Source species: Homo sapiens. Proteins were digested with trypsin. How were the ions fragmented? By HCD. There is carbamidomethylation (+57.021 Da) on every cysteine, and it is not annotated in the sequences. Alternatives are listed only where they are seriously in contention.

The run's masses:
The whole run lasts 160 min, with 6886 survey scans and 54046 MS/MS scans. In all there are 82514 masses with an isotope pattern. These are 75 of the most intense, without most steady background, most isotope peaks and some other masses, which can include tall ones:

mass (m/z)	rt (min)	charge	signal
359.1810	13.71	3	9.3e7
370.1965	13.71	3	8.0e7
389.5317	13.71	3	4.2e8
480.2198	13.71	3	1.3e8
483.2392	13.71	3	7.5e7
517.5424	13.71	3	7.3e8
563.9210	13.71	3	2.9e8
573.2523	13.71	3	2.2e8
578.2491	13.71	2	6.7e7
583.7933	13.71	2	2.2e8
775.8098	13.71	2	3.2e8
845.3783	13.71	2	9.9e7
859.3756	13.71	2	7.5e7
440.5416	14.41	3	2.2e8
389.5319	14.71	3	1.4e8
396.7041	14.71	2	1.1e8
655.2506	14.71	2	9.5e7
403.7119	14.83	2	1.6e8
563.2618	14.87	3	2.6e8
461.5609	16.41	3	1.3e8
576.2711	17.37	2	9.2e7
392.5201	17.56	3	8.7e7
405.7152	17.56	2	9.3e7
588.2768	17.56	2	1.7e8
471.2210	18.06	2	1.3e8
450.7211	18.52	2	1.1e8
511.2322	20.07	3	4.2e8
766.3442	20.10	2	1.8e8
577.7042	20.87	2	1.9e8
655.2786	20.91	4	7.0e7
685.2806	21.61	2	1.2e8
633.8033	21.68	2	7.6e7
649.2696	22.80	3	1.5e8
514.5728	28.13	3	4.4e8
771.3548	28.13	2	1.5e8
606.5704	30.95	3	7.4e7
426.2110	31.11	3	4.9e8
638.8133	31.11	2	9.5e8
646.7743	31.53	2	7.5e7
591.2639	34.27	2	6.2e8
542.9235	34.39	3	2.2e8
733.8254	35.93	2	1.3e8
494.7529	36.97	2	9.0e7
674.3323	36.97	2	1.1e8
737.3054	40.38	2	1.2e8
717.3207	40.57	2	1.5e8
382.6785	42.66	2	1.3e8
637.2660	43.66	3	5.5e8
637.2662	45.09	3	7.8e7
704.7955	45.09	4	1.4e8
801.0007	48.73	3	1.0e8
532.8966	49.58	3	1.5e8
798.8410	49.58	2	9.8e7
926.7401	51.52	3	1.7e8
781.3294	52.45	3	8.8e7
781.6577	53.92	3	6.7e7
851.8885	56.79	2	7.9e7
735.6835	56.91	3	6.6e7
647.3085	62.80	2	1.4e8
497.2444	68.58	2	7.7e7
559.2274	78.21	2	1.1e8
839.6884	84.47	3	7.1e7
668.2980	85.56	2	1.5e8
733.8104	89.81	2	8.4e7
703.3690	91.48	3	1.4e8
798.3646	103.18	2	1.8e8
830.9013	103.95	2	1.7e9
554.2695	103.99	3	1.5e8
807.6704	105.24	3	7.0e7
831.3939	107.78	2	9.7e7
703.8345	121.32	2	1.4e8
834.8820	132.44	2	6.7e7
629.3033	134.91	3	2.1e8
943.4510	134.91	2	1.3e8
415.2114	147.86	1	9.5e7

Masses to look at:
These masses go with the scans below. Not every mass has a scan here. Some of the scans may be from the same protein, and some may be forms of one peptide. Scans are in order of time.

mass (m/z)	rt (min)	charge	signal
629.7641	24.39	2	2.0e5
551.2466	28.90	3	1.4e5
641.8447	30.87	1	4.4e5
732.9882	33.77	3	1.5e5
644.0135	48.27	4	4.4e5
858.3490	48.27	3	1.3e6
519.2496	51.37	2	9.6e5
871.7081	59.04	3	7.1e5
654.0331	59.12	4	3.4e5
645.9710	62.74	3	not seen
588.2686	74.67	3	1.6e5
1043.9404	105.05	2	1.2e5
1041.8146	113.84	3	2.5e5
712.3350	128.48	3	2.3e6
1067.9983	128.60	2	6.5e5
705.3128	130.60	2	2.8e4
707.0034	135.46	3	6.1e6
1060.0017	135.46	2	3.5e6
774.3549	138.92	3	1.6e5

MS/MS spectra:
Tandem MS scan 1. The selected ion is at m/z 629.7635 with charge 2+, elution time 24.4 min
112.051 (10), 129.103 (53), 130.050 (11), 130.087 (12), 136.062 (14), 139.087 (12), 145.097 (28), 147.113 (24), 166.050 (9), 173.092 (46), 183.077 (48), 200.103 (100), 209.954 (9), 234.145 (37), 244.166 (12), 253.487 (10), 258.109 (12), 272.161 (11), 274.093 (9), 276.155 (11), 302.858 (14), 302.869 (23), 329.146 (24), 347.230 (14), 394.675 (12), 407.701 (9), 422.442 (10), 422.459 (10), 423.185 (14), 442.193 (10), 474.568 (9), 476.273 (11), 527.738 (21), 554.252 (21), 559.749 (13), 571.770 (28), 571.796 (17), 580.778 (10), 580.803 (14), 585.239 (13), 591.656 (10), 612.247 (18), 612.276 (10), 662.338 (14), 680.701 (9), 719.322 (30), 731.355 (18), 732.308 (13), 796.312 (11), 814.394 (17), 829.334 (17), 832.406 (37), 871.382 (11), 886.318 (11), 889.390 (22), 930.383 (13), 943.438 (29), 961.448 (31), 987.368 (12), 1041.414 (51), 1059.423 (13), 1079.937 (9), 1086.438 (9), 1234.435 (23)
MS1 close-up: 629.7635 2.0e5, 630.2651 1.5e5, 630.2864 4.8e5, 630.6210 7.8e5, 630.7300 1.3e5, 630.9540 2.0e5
Proposed peptides:
1. AQETS[+79.9663]GEEISK, probability 99%
Protein: Insulin-like growth factor-binding protein 1 (IGFBP1, P08833)
Peak identities:
129.103  y1-H2O+
130.087  y1-NH3+
147.113  y1+
183.077  b2-NH3+
200.103  b2+
234.145  y2+
258.109  int QE
329.146  b3+
347.230  y3+
476.273  y4+
580.778  p-H3PO4++
585.239  y10-H2O++
662.338  y6+
731.355  y7-H3PO4+
829.334  y7+
832.406  y8-H3PO4+
930.383  y8+
961.448  y9-H3PO4+
1041.414  y9-H2O+
1059.423  y9+

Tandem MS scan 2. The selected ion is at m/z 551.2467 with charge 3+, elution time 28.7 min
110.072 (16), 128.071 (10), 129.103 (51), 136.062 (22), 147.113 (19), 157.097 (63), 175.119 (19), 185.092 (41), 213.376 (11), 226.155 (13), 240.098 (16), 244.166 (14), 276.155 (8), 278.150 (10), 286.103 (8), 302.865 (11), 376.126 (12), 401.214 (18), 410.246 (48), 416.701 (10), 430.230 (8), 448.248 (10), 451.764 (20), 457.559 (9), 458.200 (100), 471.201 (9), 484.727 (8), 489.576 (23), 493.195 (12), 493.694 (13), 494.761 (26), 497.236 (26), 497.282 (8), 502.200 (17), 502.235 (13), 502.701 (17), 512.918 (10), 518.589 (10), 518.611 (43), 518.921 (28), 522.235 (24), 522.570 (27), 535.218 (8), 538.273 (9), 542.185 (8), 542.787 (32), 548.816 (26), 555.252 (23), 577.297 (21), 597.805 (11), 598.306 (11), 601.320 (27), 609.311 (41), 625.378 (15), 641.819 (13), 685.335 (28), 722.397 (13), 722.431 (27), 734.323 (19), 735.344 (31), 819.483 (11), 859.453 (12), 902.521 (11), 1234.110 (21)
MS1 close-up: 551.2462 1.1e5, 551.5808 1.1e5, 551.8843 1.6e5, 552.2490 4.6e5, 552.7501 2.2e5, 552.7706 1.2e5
Proposed peptides:
1. SPSES[+79.9663]PQHIAHPER, probability 99%
Protein: Zinc finger FYVE domain-containing protein 26 (ZFYVE26, Q68DK2)
Peak identities:
110.072  H immonium
157.097  a2+
175.119  y1+
185.092  b2+
401.214  y3+
430.230  y7++
518.589  p-H3PO4+++
522.235  y13+++
522.570  y13+++ M+1
538.273  y4+
542.787  y9++
577.297  y10-H3PO4++
609.311  y5+
641.819  y11-H3PO4++
685.335  y12-H3PO4++
722.397  y6+
734.323  y12++
859.453  y7+

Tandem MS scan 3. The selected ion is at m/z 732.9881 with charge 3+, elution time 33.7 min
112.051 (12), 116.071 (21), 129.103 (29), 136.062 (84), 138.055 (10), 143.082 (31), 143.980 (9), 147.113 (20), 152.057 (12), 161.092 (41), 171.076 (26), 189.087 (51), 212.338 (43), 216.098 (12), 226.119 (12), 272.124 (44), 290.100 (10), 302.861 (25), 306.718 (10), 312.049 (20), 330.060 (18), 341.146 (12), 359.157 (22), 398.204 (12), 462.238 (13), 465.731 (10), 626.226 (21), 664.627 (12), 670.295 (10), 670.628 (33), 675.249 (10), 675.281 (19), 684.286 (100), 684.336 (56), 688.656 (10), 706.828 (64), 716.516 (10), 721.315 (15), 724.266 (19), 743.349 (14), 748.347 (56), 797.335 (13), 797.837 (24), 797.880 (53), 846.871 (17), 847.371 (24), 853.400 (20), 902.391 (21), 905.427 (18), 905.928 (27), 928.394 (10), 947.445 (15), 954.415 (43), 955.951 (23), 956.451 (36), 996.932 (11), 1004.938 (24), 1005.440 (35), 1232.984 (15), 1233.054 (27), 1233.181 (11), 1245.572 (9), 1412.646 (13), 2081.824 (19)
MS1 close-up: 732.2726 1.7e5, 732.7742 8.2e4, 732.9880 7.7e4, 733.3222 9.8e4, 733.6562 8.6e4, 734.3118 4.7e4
Proposed peptides:
1. STTSQVT[+79.9663]PAEEKDGHSPMSK, probability 90%
Protein: Microtubule-associated protein 1A (MAP1A, P78559)
Peak identities:
129.103  y1-H2O+
147.113  y1+
161.092  a2+
171.076  b2-H2O+
189.087  b2+
272.124  b3-H2O+
359.157  b4-H2O+
462.238  y4+
670.295  b12++
706.828  y13++
743.349  y7+
748.347  y14-H3PO4++
797.335  y14++
797.837  y14++ M+1
797.880  y15-H3PO4++
846.871  y15++
847.371  y15++ M+1
902.391  y16-NH3++
905.427  y17-H3PO4++
905.928  y17-H3PO4++ M+1
954.415  y17++
955.951  y18-H3PO4++
956.451  y18-H3PO4++ M+1
1004.938  y18++
1005.440  y18++ M+1
1412.646  y13+

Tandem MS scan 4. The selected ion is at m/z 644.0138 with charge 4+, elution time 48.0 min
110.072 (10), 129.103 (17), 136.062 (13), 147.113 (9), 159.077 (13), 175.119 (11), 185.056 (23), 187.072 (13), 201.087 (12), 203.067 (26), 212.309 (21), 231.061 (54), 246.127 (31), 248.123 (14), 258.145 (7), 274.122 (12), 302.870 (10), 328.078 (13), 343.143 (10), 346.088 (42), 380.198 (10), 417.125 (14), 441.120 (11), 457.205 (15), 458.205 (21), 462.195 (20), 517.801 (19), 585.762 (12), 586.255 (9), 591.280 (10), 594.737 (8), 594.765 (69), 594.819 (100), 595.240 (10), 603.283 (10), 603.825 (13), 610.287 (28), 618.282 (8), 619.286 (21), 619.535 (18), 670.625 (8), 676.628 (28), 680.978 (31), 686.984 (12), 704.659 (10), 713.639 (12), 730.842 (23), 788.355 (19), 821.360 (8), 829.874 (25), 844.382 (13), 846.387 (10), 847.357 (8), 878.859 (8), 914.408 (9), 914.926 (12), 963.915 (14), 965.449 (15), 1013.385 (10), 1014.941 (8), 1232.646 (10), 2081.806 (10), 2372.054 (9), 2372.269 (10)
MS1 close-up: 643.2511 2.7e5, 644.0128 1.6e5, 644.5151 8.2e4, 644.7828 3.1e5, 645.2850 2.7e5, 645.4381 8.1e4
Proposed peptides:
1. DDDAETGLT[+79.9663]DGEEKEEPKEEEK, probability 90%
Protein: Synaptotagmin-1 (SYT1, P21579)
Peak identities:
129.103  y1-H2O+
147.113  y1+
203.067  a2+
231.061  b2+
258.145  y2-H2O+
328.078  b3-H2O+
346.088  b3+
380.198  y6++
417.125  b4+
676.628  y17+++
730.842  y12++
788.355  y13++
829.874  y14-H3PO4++
878.859  y14++
914.926  y16-H3PO4++
963.915  y16++
965.449  y17-H3PO4++

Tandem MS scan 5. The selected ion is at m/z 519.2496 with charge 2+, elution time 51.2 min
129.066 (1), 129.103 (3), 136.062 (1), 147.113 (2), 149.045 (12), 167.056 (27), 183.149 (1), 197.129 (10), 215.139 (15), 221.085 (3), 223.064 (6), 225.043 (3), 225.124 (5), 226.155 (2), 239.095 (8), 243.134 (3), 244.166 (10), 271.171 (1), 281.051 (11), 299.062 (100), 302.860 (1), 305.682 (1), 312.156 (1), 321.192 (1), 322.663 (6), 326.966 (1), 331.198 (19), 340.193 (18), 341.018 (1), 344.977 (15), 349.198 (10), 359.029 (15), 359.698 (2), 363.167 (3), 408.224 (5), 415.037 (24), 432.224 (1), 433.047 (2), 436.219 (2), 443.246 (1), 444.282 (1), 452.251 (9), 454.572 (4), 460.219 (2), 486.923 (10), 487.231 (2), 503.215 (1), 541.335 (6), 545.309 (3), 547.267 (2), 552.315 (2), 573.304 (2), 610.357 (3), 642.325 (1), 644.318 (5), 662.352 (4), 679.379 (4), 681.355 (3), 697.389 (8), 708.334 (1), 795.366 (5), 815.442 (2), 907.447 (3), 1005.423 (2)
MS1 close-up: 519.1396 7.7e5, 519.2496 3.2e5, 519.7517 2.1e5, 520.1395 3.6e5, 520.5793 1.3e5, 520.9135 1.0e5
Proposed peptides:
1. ELSS[+79.9663]PISPK, probability 99%
Protein: Microtubule-associated protein 1A (MAP1A, P78559)
Peak identities:
129.103  y1-H2O+
147.113  y1+
215.139  a2+
225.124  b2-H2O+
226.155  y2-H2O+
243.134  b2+
244.166  y2+
271.171  y5++
305.682  y6-H3PO4++
312.156  b3-H2O+
331.198  y3+
349.198  y7-H3PO4++
444.282  y4+
541.335  y5+
610.357  y6-H3PO4+
697.389  y7-H3PO4+
708.334  y6+
795.366  y7+

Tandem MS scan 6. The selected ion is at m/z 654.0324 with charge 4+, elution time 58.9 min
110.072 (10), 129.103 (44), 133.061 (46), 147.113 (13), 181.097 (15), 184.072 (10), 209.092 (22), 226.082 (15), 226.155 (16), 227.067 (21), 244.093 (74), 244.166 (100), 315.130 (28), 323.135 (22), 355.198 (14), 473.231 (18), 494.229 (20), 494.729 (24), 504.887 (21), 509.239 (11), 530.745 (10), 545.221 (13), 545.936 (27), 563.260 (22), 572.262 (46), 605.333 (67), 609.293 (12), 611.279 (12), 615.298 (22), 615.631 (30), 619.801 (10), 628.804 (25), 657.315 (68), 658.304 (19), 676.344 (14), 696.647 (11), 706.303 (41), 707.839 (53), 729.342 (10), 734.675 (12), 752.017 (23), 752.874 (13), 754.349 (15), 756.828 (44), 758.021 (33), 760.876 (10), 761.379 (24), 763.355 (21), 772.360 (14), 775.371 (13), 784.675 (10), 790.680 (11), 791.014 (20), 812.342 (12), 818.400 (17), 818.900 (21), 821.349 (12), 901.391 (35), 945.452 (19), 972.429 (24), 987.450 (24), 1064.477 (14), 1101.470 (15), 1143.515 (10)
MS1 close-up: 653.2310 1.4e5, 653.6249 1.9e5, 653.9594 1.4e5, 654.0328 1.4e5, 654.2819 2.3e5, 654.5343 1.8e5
Proposed peptides:
1. DQALKDDDAETGLT[+79.9663]DGEEKEEPK, probability 99%
Protein: Synaptotagmin-1 (SYT1, P21579)
Peak identities:
129.103  y1-H2O+
147.113  y1+
226.082  b2-H2O+
226.155  y2-H2O+
227.067  b2-NH3+
244.093  b2+
244.166  y2+
315.130  b3+
355.198  y3-H2O+
473.231  y8++
504.887  y13+++
530.745  y9++
572.262  y10-H3PO4++
628.804  y11-H3PO4++
657.315  y12-H3PO4++
706.303  y12++
707.839  y13-H3PO4++
756.828  y13++
772.360  y14-H3PO4++
790.680  y21+++
791.014  y21+++ M+1
812.342  y14-H2O++
821.349  y14++
901.391  b8+
945.452  y8+
972.429  b9+
1101.470  b10+
1143.515  y10-H3PO4+

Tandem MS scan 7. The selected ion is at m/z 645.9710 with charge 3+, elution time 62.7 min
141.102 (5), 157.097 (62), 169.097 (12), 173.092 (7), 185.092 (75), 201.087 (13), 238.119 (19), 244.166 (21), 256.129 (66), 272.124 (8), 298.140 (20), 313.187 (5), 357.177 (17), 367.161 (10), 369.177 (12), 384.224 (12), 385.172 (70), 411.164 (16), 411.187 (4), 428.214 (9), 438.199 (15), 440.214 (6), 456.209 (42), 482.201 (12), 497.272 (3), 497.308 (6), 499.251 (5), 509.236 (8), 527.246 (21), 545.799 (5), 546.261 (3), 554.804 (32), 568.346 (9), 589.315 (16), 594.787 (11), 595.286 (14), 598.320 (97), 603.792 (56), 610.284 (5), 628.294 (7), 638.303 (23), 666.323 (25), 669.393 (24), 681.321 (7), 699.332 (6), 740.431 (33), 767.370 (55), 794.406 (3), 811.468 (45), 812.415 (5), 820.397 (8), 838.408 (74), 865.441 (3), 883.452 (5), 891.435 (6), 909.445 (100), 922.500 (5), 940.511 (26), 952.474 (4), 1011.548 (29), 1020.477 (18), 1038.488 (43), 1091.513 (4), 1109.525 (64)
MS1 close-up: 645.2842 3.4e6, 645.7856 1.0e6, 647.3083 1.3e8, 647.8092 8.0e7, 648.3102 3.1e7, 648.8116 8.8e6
Proposed peptides: unknown

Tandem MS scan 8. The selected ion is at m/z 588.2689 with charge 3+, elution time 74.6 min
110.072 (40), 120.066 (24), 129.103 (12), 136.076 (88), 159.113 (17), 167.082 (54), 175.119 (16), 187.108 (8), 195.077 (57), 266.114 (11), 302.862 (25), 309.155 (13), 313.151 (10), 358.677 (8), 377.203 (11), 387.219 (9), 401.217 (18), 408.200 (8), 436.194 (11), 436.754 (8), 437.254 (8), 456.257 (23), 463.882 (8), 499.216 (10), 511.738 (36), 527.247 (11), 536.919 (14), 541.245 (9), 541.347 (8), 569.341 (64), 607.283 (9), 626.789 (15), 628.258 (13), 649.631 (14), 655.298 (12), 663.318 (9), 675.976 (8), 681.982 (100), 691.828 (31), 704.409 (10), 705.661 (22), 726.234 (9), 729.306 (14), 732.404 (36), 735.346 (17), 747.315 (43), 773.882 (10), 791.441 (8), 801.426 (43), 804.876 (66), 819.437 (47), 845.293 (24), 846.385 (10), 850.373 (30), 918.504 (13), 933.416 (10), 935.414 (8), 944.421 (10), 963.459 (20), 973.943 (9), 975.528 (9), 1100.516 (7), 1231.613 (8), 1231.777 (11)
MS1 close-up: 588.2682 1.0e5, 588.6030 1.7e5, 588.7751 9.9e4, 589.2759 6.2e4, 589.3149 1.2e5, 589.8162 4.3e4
Proposed peptides:
1. RLGELYSVGES[+79.9663]DKET, probability 98%
Protein: Cadherin-8 (CDH8, P55286)
Peak identities:
120.066  y1+
136.076  Y immonium
377.203  y3+
401.217  b7-H2O++
456.257  b4+
541.347  a5+
569.341  b5+
704.409  a6+
732.404  b6+
791.441  a7+
801.426  b7-H2O+
819.437  b7+
845.293  y7+
846.385  y8-H3PO4+
918.504  b8+
933.416  y9-H3PO4+
975.528  b9+

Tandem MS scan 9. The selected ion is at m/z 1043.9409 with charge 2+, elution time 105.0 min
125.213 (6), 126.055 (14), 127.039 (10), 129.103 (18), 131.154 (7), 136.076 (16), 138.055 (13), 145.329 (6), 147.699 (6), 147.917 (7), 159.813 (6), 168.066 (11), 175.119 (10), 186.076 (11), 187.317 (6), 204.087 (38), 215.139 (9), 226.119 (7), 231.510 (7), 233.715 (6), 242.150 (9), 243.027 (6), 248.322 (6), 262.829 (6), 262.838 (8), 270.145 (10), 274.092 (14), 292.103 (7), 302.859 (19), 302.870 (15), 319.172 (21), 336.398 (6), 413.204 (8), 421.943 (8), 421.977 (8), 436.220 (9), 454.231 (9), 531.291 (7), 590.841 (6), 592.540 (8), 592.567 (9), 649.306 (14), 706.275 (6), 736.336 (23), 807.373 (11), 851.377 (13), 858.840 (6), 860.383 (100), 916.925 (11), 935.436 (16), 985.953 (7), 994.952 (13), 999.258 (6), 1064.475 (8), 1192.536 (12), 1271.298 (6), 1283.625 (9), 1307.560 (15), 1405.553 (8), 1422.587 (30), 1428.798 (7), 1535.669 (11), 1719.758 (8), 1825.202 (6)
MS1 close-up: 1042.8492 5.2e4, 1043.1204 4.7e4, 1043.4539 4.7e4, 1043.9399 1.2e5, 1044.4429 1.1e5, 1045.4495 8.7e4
Proposed peptides:
1. S[+79.9663]SLPSLDDQEQASSGWGSR, probability 60%
2. SS[+79.9663]LPSLDDQEQASSGWGSR, probability 40%
Protein: Partitioning defective 6 homolog alpha (PARD6A, Q9NPB6)
Peak identities, taking the likeliest candidate:
175.119  y1+
270.145  b3-H3PO4+
319.172  y3+
413.204  int PSLD
454.231  b5-H3PO4+
649.306  y6+
736.336  y7+
807.373  y8+
851.377  y16-H2O++
860.383  y16++
916.925  y17++
935.436  y9+
994.952  p-H3PO4++
1064.475  y10+
1192.536  y11+
1307.560  y12+
1405.553  y13-NH3+
1422.587  y13+
1535.669  y14+
1719.758  y16+

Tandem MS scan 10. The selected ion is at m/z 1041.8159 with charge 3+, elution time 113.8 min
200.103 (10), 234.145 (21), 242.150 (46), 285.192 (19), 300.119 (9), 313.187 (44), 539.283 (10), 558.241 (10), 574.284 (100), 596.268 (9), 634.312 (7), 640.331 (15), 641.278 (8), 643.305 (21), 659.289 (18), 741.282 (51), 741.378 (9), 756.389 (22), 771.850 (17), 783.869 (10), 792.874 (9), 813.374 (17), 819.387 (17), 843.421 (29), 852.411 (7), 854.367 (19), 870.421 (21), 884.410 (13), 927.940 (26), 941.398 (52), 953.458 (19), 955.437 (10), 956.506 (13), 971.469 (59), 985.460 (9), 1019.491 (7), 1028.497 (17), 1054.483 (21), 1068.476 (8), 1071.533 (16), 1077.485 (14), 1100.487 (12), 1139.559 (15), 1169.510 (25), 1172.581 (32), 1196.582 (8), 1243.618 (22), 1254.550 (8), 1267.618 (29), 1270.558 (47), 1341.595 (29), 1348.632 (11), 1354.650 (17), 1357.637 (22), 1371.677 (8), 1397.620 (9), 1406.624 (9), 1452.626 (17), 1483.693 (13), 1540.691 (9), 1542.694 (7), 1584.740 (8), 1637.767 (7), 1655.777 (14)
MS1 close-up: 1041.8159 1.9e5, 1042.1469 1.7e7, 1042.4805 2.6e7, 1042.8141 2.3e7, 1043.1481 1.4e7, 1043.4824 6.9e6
Proposed peptides: no peptide assigned

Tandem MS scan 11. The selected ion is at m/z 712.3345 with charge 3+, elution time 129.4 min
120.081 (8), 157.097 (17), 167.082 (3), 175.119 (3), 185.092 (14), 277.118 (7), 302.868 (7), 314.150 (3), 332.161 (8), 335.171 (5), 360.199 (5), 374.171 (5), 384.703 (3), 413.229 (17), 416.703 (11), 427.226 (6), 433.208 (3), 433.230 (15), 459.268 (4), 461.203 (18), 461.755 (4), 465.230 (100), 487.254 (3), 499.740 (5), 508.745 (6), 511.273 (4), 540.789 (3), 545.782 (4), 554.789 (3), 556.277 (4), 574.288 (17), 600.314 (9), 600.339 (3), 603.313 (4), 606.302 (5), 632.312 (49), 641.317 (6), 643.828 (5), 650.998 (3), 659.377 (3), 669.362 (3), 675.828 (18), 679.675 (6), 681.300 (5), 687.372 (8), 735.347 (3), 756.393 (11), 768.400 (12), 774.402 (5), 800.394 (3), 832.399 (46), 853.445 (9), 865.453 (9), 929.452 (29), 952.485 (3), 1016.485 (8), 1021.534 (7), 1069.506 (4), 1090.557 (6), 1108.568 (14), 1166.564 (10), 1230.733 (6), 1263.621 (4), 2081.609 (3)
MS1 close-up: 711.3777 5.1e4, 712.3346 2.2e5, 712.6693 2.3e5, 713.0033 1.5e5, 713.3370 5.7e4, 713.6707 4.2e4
Proposed peptides:
1. SPFEIISPPAS[+79.9663]PPEM[+15.9949]VGQR, probability 65%
2. SPFEIIS[+79.9663]PPASPPEM[+15.9949]VGQR, probability 35%
Protein: Microtubule-associated protein 1A (MAP1A, P78559)
Peak identities, taking the likeliest candidate:
120.081  F immonium
157.097  a2+
167.082  b2-H2O+
175.119  y1+
185.092  b2+
277.118  int FE
314.150  b3-H2O+
332.161  b3+
360.199  y3+
374.171  int PFE
384.703  y7-CH4SO++
416.703  y7++
433.208  a4+
433.230  y8-CH4SO++
459.268  y4+
461.203  b4+
465.230  y8++
487.254  int PFEI
499.740  y9-H3PO4++
556.277  b5-H2O+
574.288  b5+
600.339  int PFEII
606.302  y5+
632.312  y12-H3PO4++
659.377  a6+
669.362  b6-H2O+
675.828  y13-H3PO4++
679.675  p-H3PO4+++
681.300  y12++
687.372  b6+
735.347  y6+
756.393  b7-H2O+
768.400  y7-CH4SO+
774.402  b7+
832.399  y7+
853.445  b8-H2O+
865.453  y8-CH4SO+
929.452  y8+
1021.534  b10-H2O+
1069.506  y10-H3PO4+
1108.568  b11-H3PO4+
1166.564  y11-H3PO4+
1263.621  y12-H3PO4+

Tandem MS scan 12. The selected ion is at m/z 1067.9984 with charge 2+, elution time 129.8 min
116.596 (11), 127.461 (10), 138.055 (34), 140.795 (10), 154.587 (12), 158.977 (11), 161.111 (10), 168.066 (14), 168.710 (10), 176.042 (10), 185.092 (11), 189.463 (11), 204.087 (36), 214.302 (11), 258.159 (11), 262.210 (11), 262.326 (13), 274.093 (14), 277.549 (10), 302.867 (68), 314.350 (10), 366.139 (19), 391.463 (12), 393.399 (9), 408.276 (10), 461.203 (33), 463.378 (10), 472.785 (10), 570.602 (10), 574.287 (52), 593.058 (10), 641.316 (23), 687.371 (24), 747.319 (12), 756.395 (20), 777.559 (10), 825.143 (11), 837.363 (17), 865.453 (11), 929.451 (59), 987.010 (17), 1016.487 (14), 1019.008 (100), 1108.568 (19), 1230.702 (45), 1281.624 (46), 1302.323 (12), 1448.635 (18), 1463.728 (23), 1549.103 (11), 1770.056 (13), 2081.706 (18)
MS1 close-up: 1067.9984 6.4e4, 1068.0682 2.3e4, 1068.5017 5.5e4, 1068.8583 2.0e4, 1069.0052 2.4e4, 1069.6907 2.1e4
Proposed peptides:
1. SPFEIIS[+79.9663]PPASPPEM[+15.9949]VGQR, probability 90%
Protein: Microtubule-associated protein 1A (MAP1A, P78559)
Peak identities:
185.092  b2+
461.203  b4+
574.287  b5+
641.316  y12++
687.371  b6+
756.395  b7-H3PO4+
865.453  y8-CH4SO+
929.451  y8+
1016.487  y9+
1019.008  p-H3PO4++
1108.568  b11-H3PO4+
1281.624  y12+
1448.635  y13+
1463.728  y14-H3PO4+

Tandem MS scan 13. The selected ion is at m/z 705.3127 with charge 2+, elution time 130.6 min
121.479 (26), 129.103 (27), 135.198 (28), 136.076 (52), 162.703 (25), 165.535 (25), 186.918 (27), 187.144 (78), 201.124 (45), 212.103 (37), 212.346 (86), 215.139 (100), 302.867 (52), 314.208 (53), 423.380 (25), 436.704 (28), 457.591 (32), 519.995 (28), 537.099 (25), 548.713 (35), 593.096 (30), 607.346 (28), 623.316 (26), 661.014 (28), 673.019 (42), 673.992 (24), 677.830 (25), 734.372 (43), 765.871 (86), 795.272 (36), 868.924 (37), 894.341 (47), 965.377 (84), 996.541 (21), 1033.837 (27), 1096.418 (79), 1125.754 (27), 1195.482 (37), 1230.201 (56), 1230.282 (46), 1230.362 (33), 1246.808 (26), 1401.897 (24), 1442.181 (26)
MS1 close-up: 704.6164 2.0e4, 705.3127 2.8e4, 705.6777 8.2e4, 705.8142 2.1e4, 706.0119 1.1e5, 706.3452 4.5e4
Proposed peptides:
1. TLVMAVY[+79.9663]DFDR, probability 99%
Protein: Synaptotagmin-1 (SYT1, P21579)
Peak identities:
136.076  Y immonium
187.144  a2+
215.139  b2+
314.208  b3+
548.713  y8++
795.272  y5+
894.341  y6+
965.377  y7+
1096.418  y8+
1195.482  y9+

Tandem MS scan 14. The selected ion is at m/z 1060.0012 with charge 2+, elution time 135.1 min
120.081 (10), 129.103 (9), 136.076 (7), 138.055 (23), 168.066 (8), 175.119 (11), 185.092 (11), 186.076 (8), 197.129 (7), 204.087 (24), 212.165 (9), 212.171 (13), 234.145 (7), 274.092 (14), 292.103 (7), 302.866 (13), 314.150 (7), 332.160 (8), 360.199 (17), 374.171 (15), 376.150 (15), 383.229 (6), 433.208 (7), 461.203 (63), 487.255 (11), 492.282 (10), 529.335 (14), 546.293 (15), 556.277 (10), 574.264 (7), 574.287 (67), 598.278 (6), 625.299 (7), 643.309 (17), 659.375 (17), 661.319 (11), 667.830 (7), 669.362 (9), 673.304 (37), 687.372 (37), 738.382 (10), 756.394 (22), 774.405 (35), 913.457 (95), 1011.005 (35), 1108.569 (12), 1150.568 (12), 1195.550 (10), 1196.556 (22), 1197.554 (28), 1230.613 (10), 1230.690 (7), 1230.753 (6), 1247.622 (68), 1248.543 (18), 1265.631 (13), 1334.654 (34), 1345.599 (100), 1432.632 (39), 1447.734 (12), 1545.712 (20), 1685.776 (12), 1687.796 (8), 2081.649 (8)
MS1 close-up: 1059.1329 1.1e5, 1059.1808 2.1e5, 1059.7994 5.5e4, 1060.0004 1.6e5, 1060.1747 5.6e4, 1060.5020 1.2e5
Compared with scan 12, the neutral mass is about 15.99 Da lighter. Shared peaks include scan 12's b2+, b4+, b5+ and b6+. Moved by the same mass: that scan's y8+ to 913.457, y13+ to 1432.632.
Proposed peptides:
1. SPFEIISPPAS[+79.9663]PPEMVGQR, probability 99%
Protein: Microtubule-associated protein 1A (MAP1A, P78559)
Peak identities:
120.081  F immonium
175.119  y1+
185.092  b2+
314.150  b3-H2O+
332.160  b3+
360.199  y3+
374.171  int PFE
433.208  a4+
461.203  b4+
487.255  int PFEI
546.293  a5+
556.277  b5-H2O+
574.287  b5+
659.375  a6+
667.830  y13-H3PO4++
669.362  b6-H2O+
673.304  y12++
687.372  b6+
756.394  b7-H2O+
774.405  b7+
913.457  y8+
1011.005  p-H3PO4++
1108.569  b11-H3PO4+
1150.568  y11-H3PO4+
1247.622  y12-H3PO4+
1248.543  y11+
1334.654  y13-H3PO4+
1345.599  y12+
1432.632  y13+
1447.734  y14-H3PO4+
1545.712  y14+

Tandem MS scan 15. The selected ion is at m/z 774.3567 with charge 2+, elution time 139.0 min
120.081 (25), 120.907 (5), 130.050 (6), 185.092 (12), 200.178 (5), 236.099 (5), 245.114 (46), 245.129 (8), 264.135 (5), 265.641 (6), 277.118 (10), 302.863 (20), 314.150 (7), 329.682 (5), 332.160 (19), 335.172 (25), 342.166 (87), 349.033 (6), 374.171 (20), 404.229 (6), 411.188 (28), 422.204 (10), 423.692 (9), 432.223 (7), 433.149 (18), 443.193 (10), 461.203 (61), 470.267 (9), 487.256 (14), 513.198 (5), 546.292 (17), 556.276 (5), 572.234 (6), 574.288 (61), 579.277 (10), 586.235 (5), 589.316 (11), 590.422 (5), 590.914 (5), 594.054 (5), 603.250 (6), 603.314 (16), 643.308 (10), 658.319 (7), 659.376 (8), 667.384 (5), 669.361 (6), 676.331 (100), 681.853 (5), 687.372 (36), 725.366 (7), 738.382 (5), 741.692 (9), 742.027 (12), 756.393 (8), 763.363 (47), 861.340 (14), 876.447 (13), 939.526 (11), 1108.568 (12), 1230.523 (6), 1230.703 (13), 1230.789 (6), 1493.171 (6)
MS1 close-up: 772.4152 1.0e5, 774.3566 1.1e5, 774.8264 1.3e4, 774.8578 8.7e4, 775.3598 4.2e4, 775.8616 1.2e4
Relative to scan 14, the neutral mass is about 571.29 Da lighter. Shared peaks include that scan's b2+, b3+, b4+, b5+ and b6+. Moved by the same mass: scan 14's y8+ to 342.166 (y3+ here), y13+ to 861.340 (y8+ here).
Proposed peptides:
1. SPFEIISPPAS[+79.9663]PPE, probability 98%
Protein: Microtubule-associated protein 1A (MAP1A, P78559)
Peak identities:
120.081  F immonium
130.050  y1-H2O+
185.092  b2+
245.114  y2+
245.129  int PF
277.118  int FE
314.150  b3-H2O+
332.160  b3+
342.166  y3+
374.171  int PFE
411.188  y4-H3PO4+
433.149  int PPAS[+79.9663]
443.193  b4-H2O+
461.203  b4+
487.256  int PFEI
546.292  a5+
556.276  b5-H2O+
574.288  b5+
579.277  y6-H3PO4+
659.376  a6+
669.361  b6-H2O+
676.331  y7-H3PO4+
687.372  b6+
725.366  p-H3PO4++
756.393  b7-H2O+
763.363  y8-H3PO4+
861.340  y8+
876.447  y9-H3PO4+
1108.568  b11-H3PO4+

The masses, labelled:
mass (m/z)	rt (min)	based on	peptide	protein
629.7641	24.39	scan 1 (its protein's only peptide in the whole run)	AQETS[+79.9663]GEEISK	IGFBP1 (rests on one peptide)
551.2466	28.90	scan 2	SPSES[+79.9663]PQHIAHPER	ZFYVE26
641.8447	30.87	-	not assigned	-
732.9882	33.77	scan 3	STTSQVT[+79.9663]PAEEKDGHSPMSK	MAP1A
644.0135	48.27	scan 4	DDDAETGLT[+79.9663]DGEEKEEPKEEEK	SYT1
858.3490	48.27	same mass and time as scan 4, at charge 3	DDDAETGLT[+79.9663]DGEEKEEPKEEEK	SYT1
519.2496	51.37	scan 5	ELSS[+79.9663]PISPK	MAP1A
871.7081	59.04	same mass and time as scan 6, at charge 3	DQALKDDDAETGLT[+79.9663]DGEEKEEPK	SYT1
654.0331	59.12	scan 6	DQALKDDDAETGLT[+79.9663]DGEEKEEPK	SYT1
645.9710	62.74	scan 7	not assigned	-
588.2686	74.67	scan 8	RLGELYSVGES[+79.9663]DKET	CDH8
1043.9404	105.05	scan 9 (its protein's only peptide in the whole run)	S[+79.9663]SLPSLDDQEQASSGWGSR (site uncertain)	PARD6A (rests on one peptide)
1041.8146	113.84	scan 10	not assigned	-
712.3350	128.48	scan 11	SPFEIISPPAS[+79.9663]PPEM[+15.9949]VGQR (site uncertain)	MAP1A
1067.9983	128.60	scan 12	SPFEIIS[+79.9663]PPASPPEM[+15.9949]VGQR	MAP1A
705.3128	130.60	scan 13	TLVMAVY[+79.9663]DFDR	SYT1
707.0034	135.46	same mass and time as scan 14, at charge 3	SPFEIISPPAS[+79.9663]PPEMVGQR	MAP1A
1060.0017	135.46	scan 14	SPFEIISPPAS[+79.9663]PPEMVGQR	MAP1A
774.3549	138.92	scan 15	SPFEIISPPAS[+79.9663]PPE	MAP1A

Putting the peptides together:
- Scans 3, 5, 11, 12, 14 and 15: 4 peptides of Microtubule-associated protein 1A (MAP1A, P78559). These scans cover residues 1791-1809, 2016-2024 and 2649-2668 of its 2803 residues.
- Scans 4, 6 and 13: 3 peptides of Synaptotagmin-1 (SYT1, P21579). These scans cover residues 116-142 and 224-234 of its 422 residues.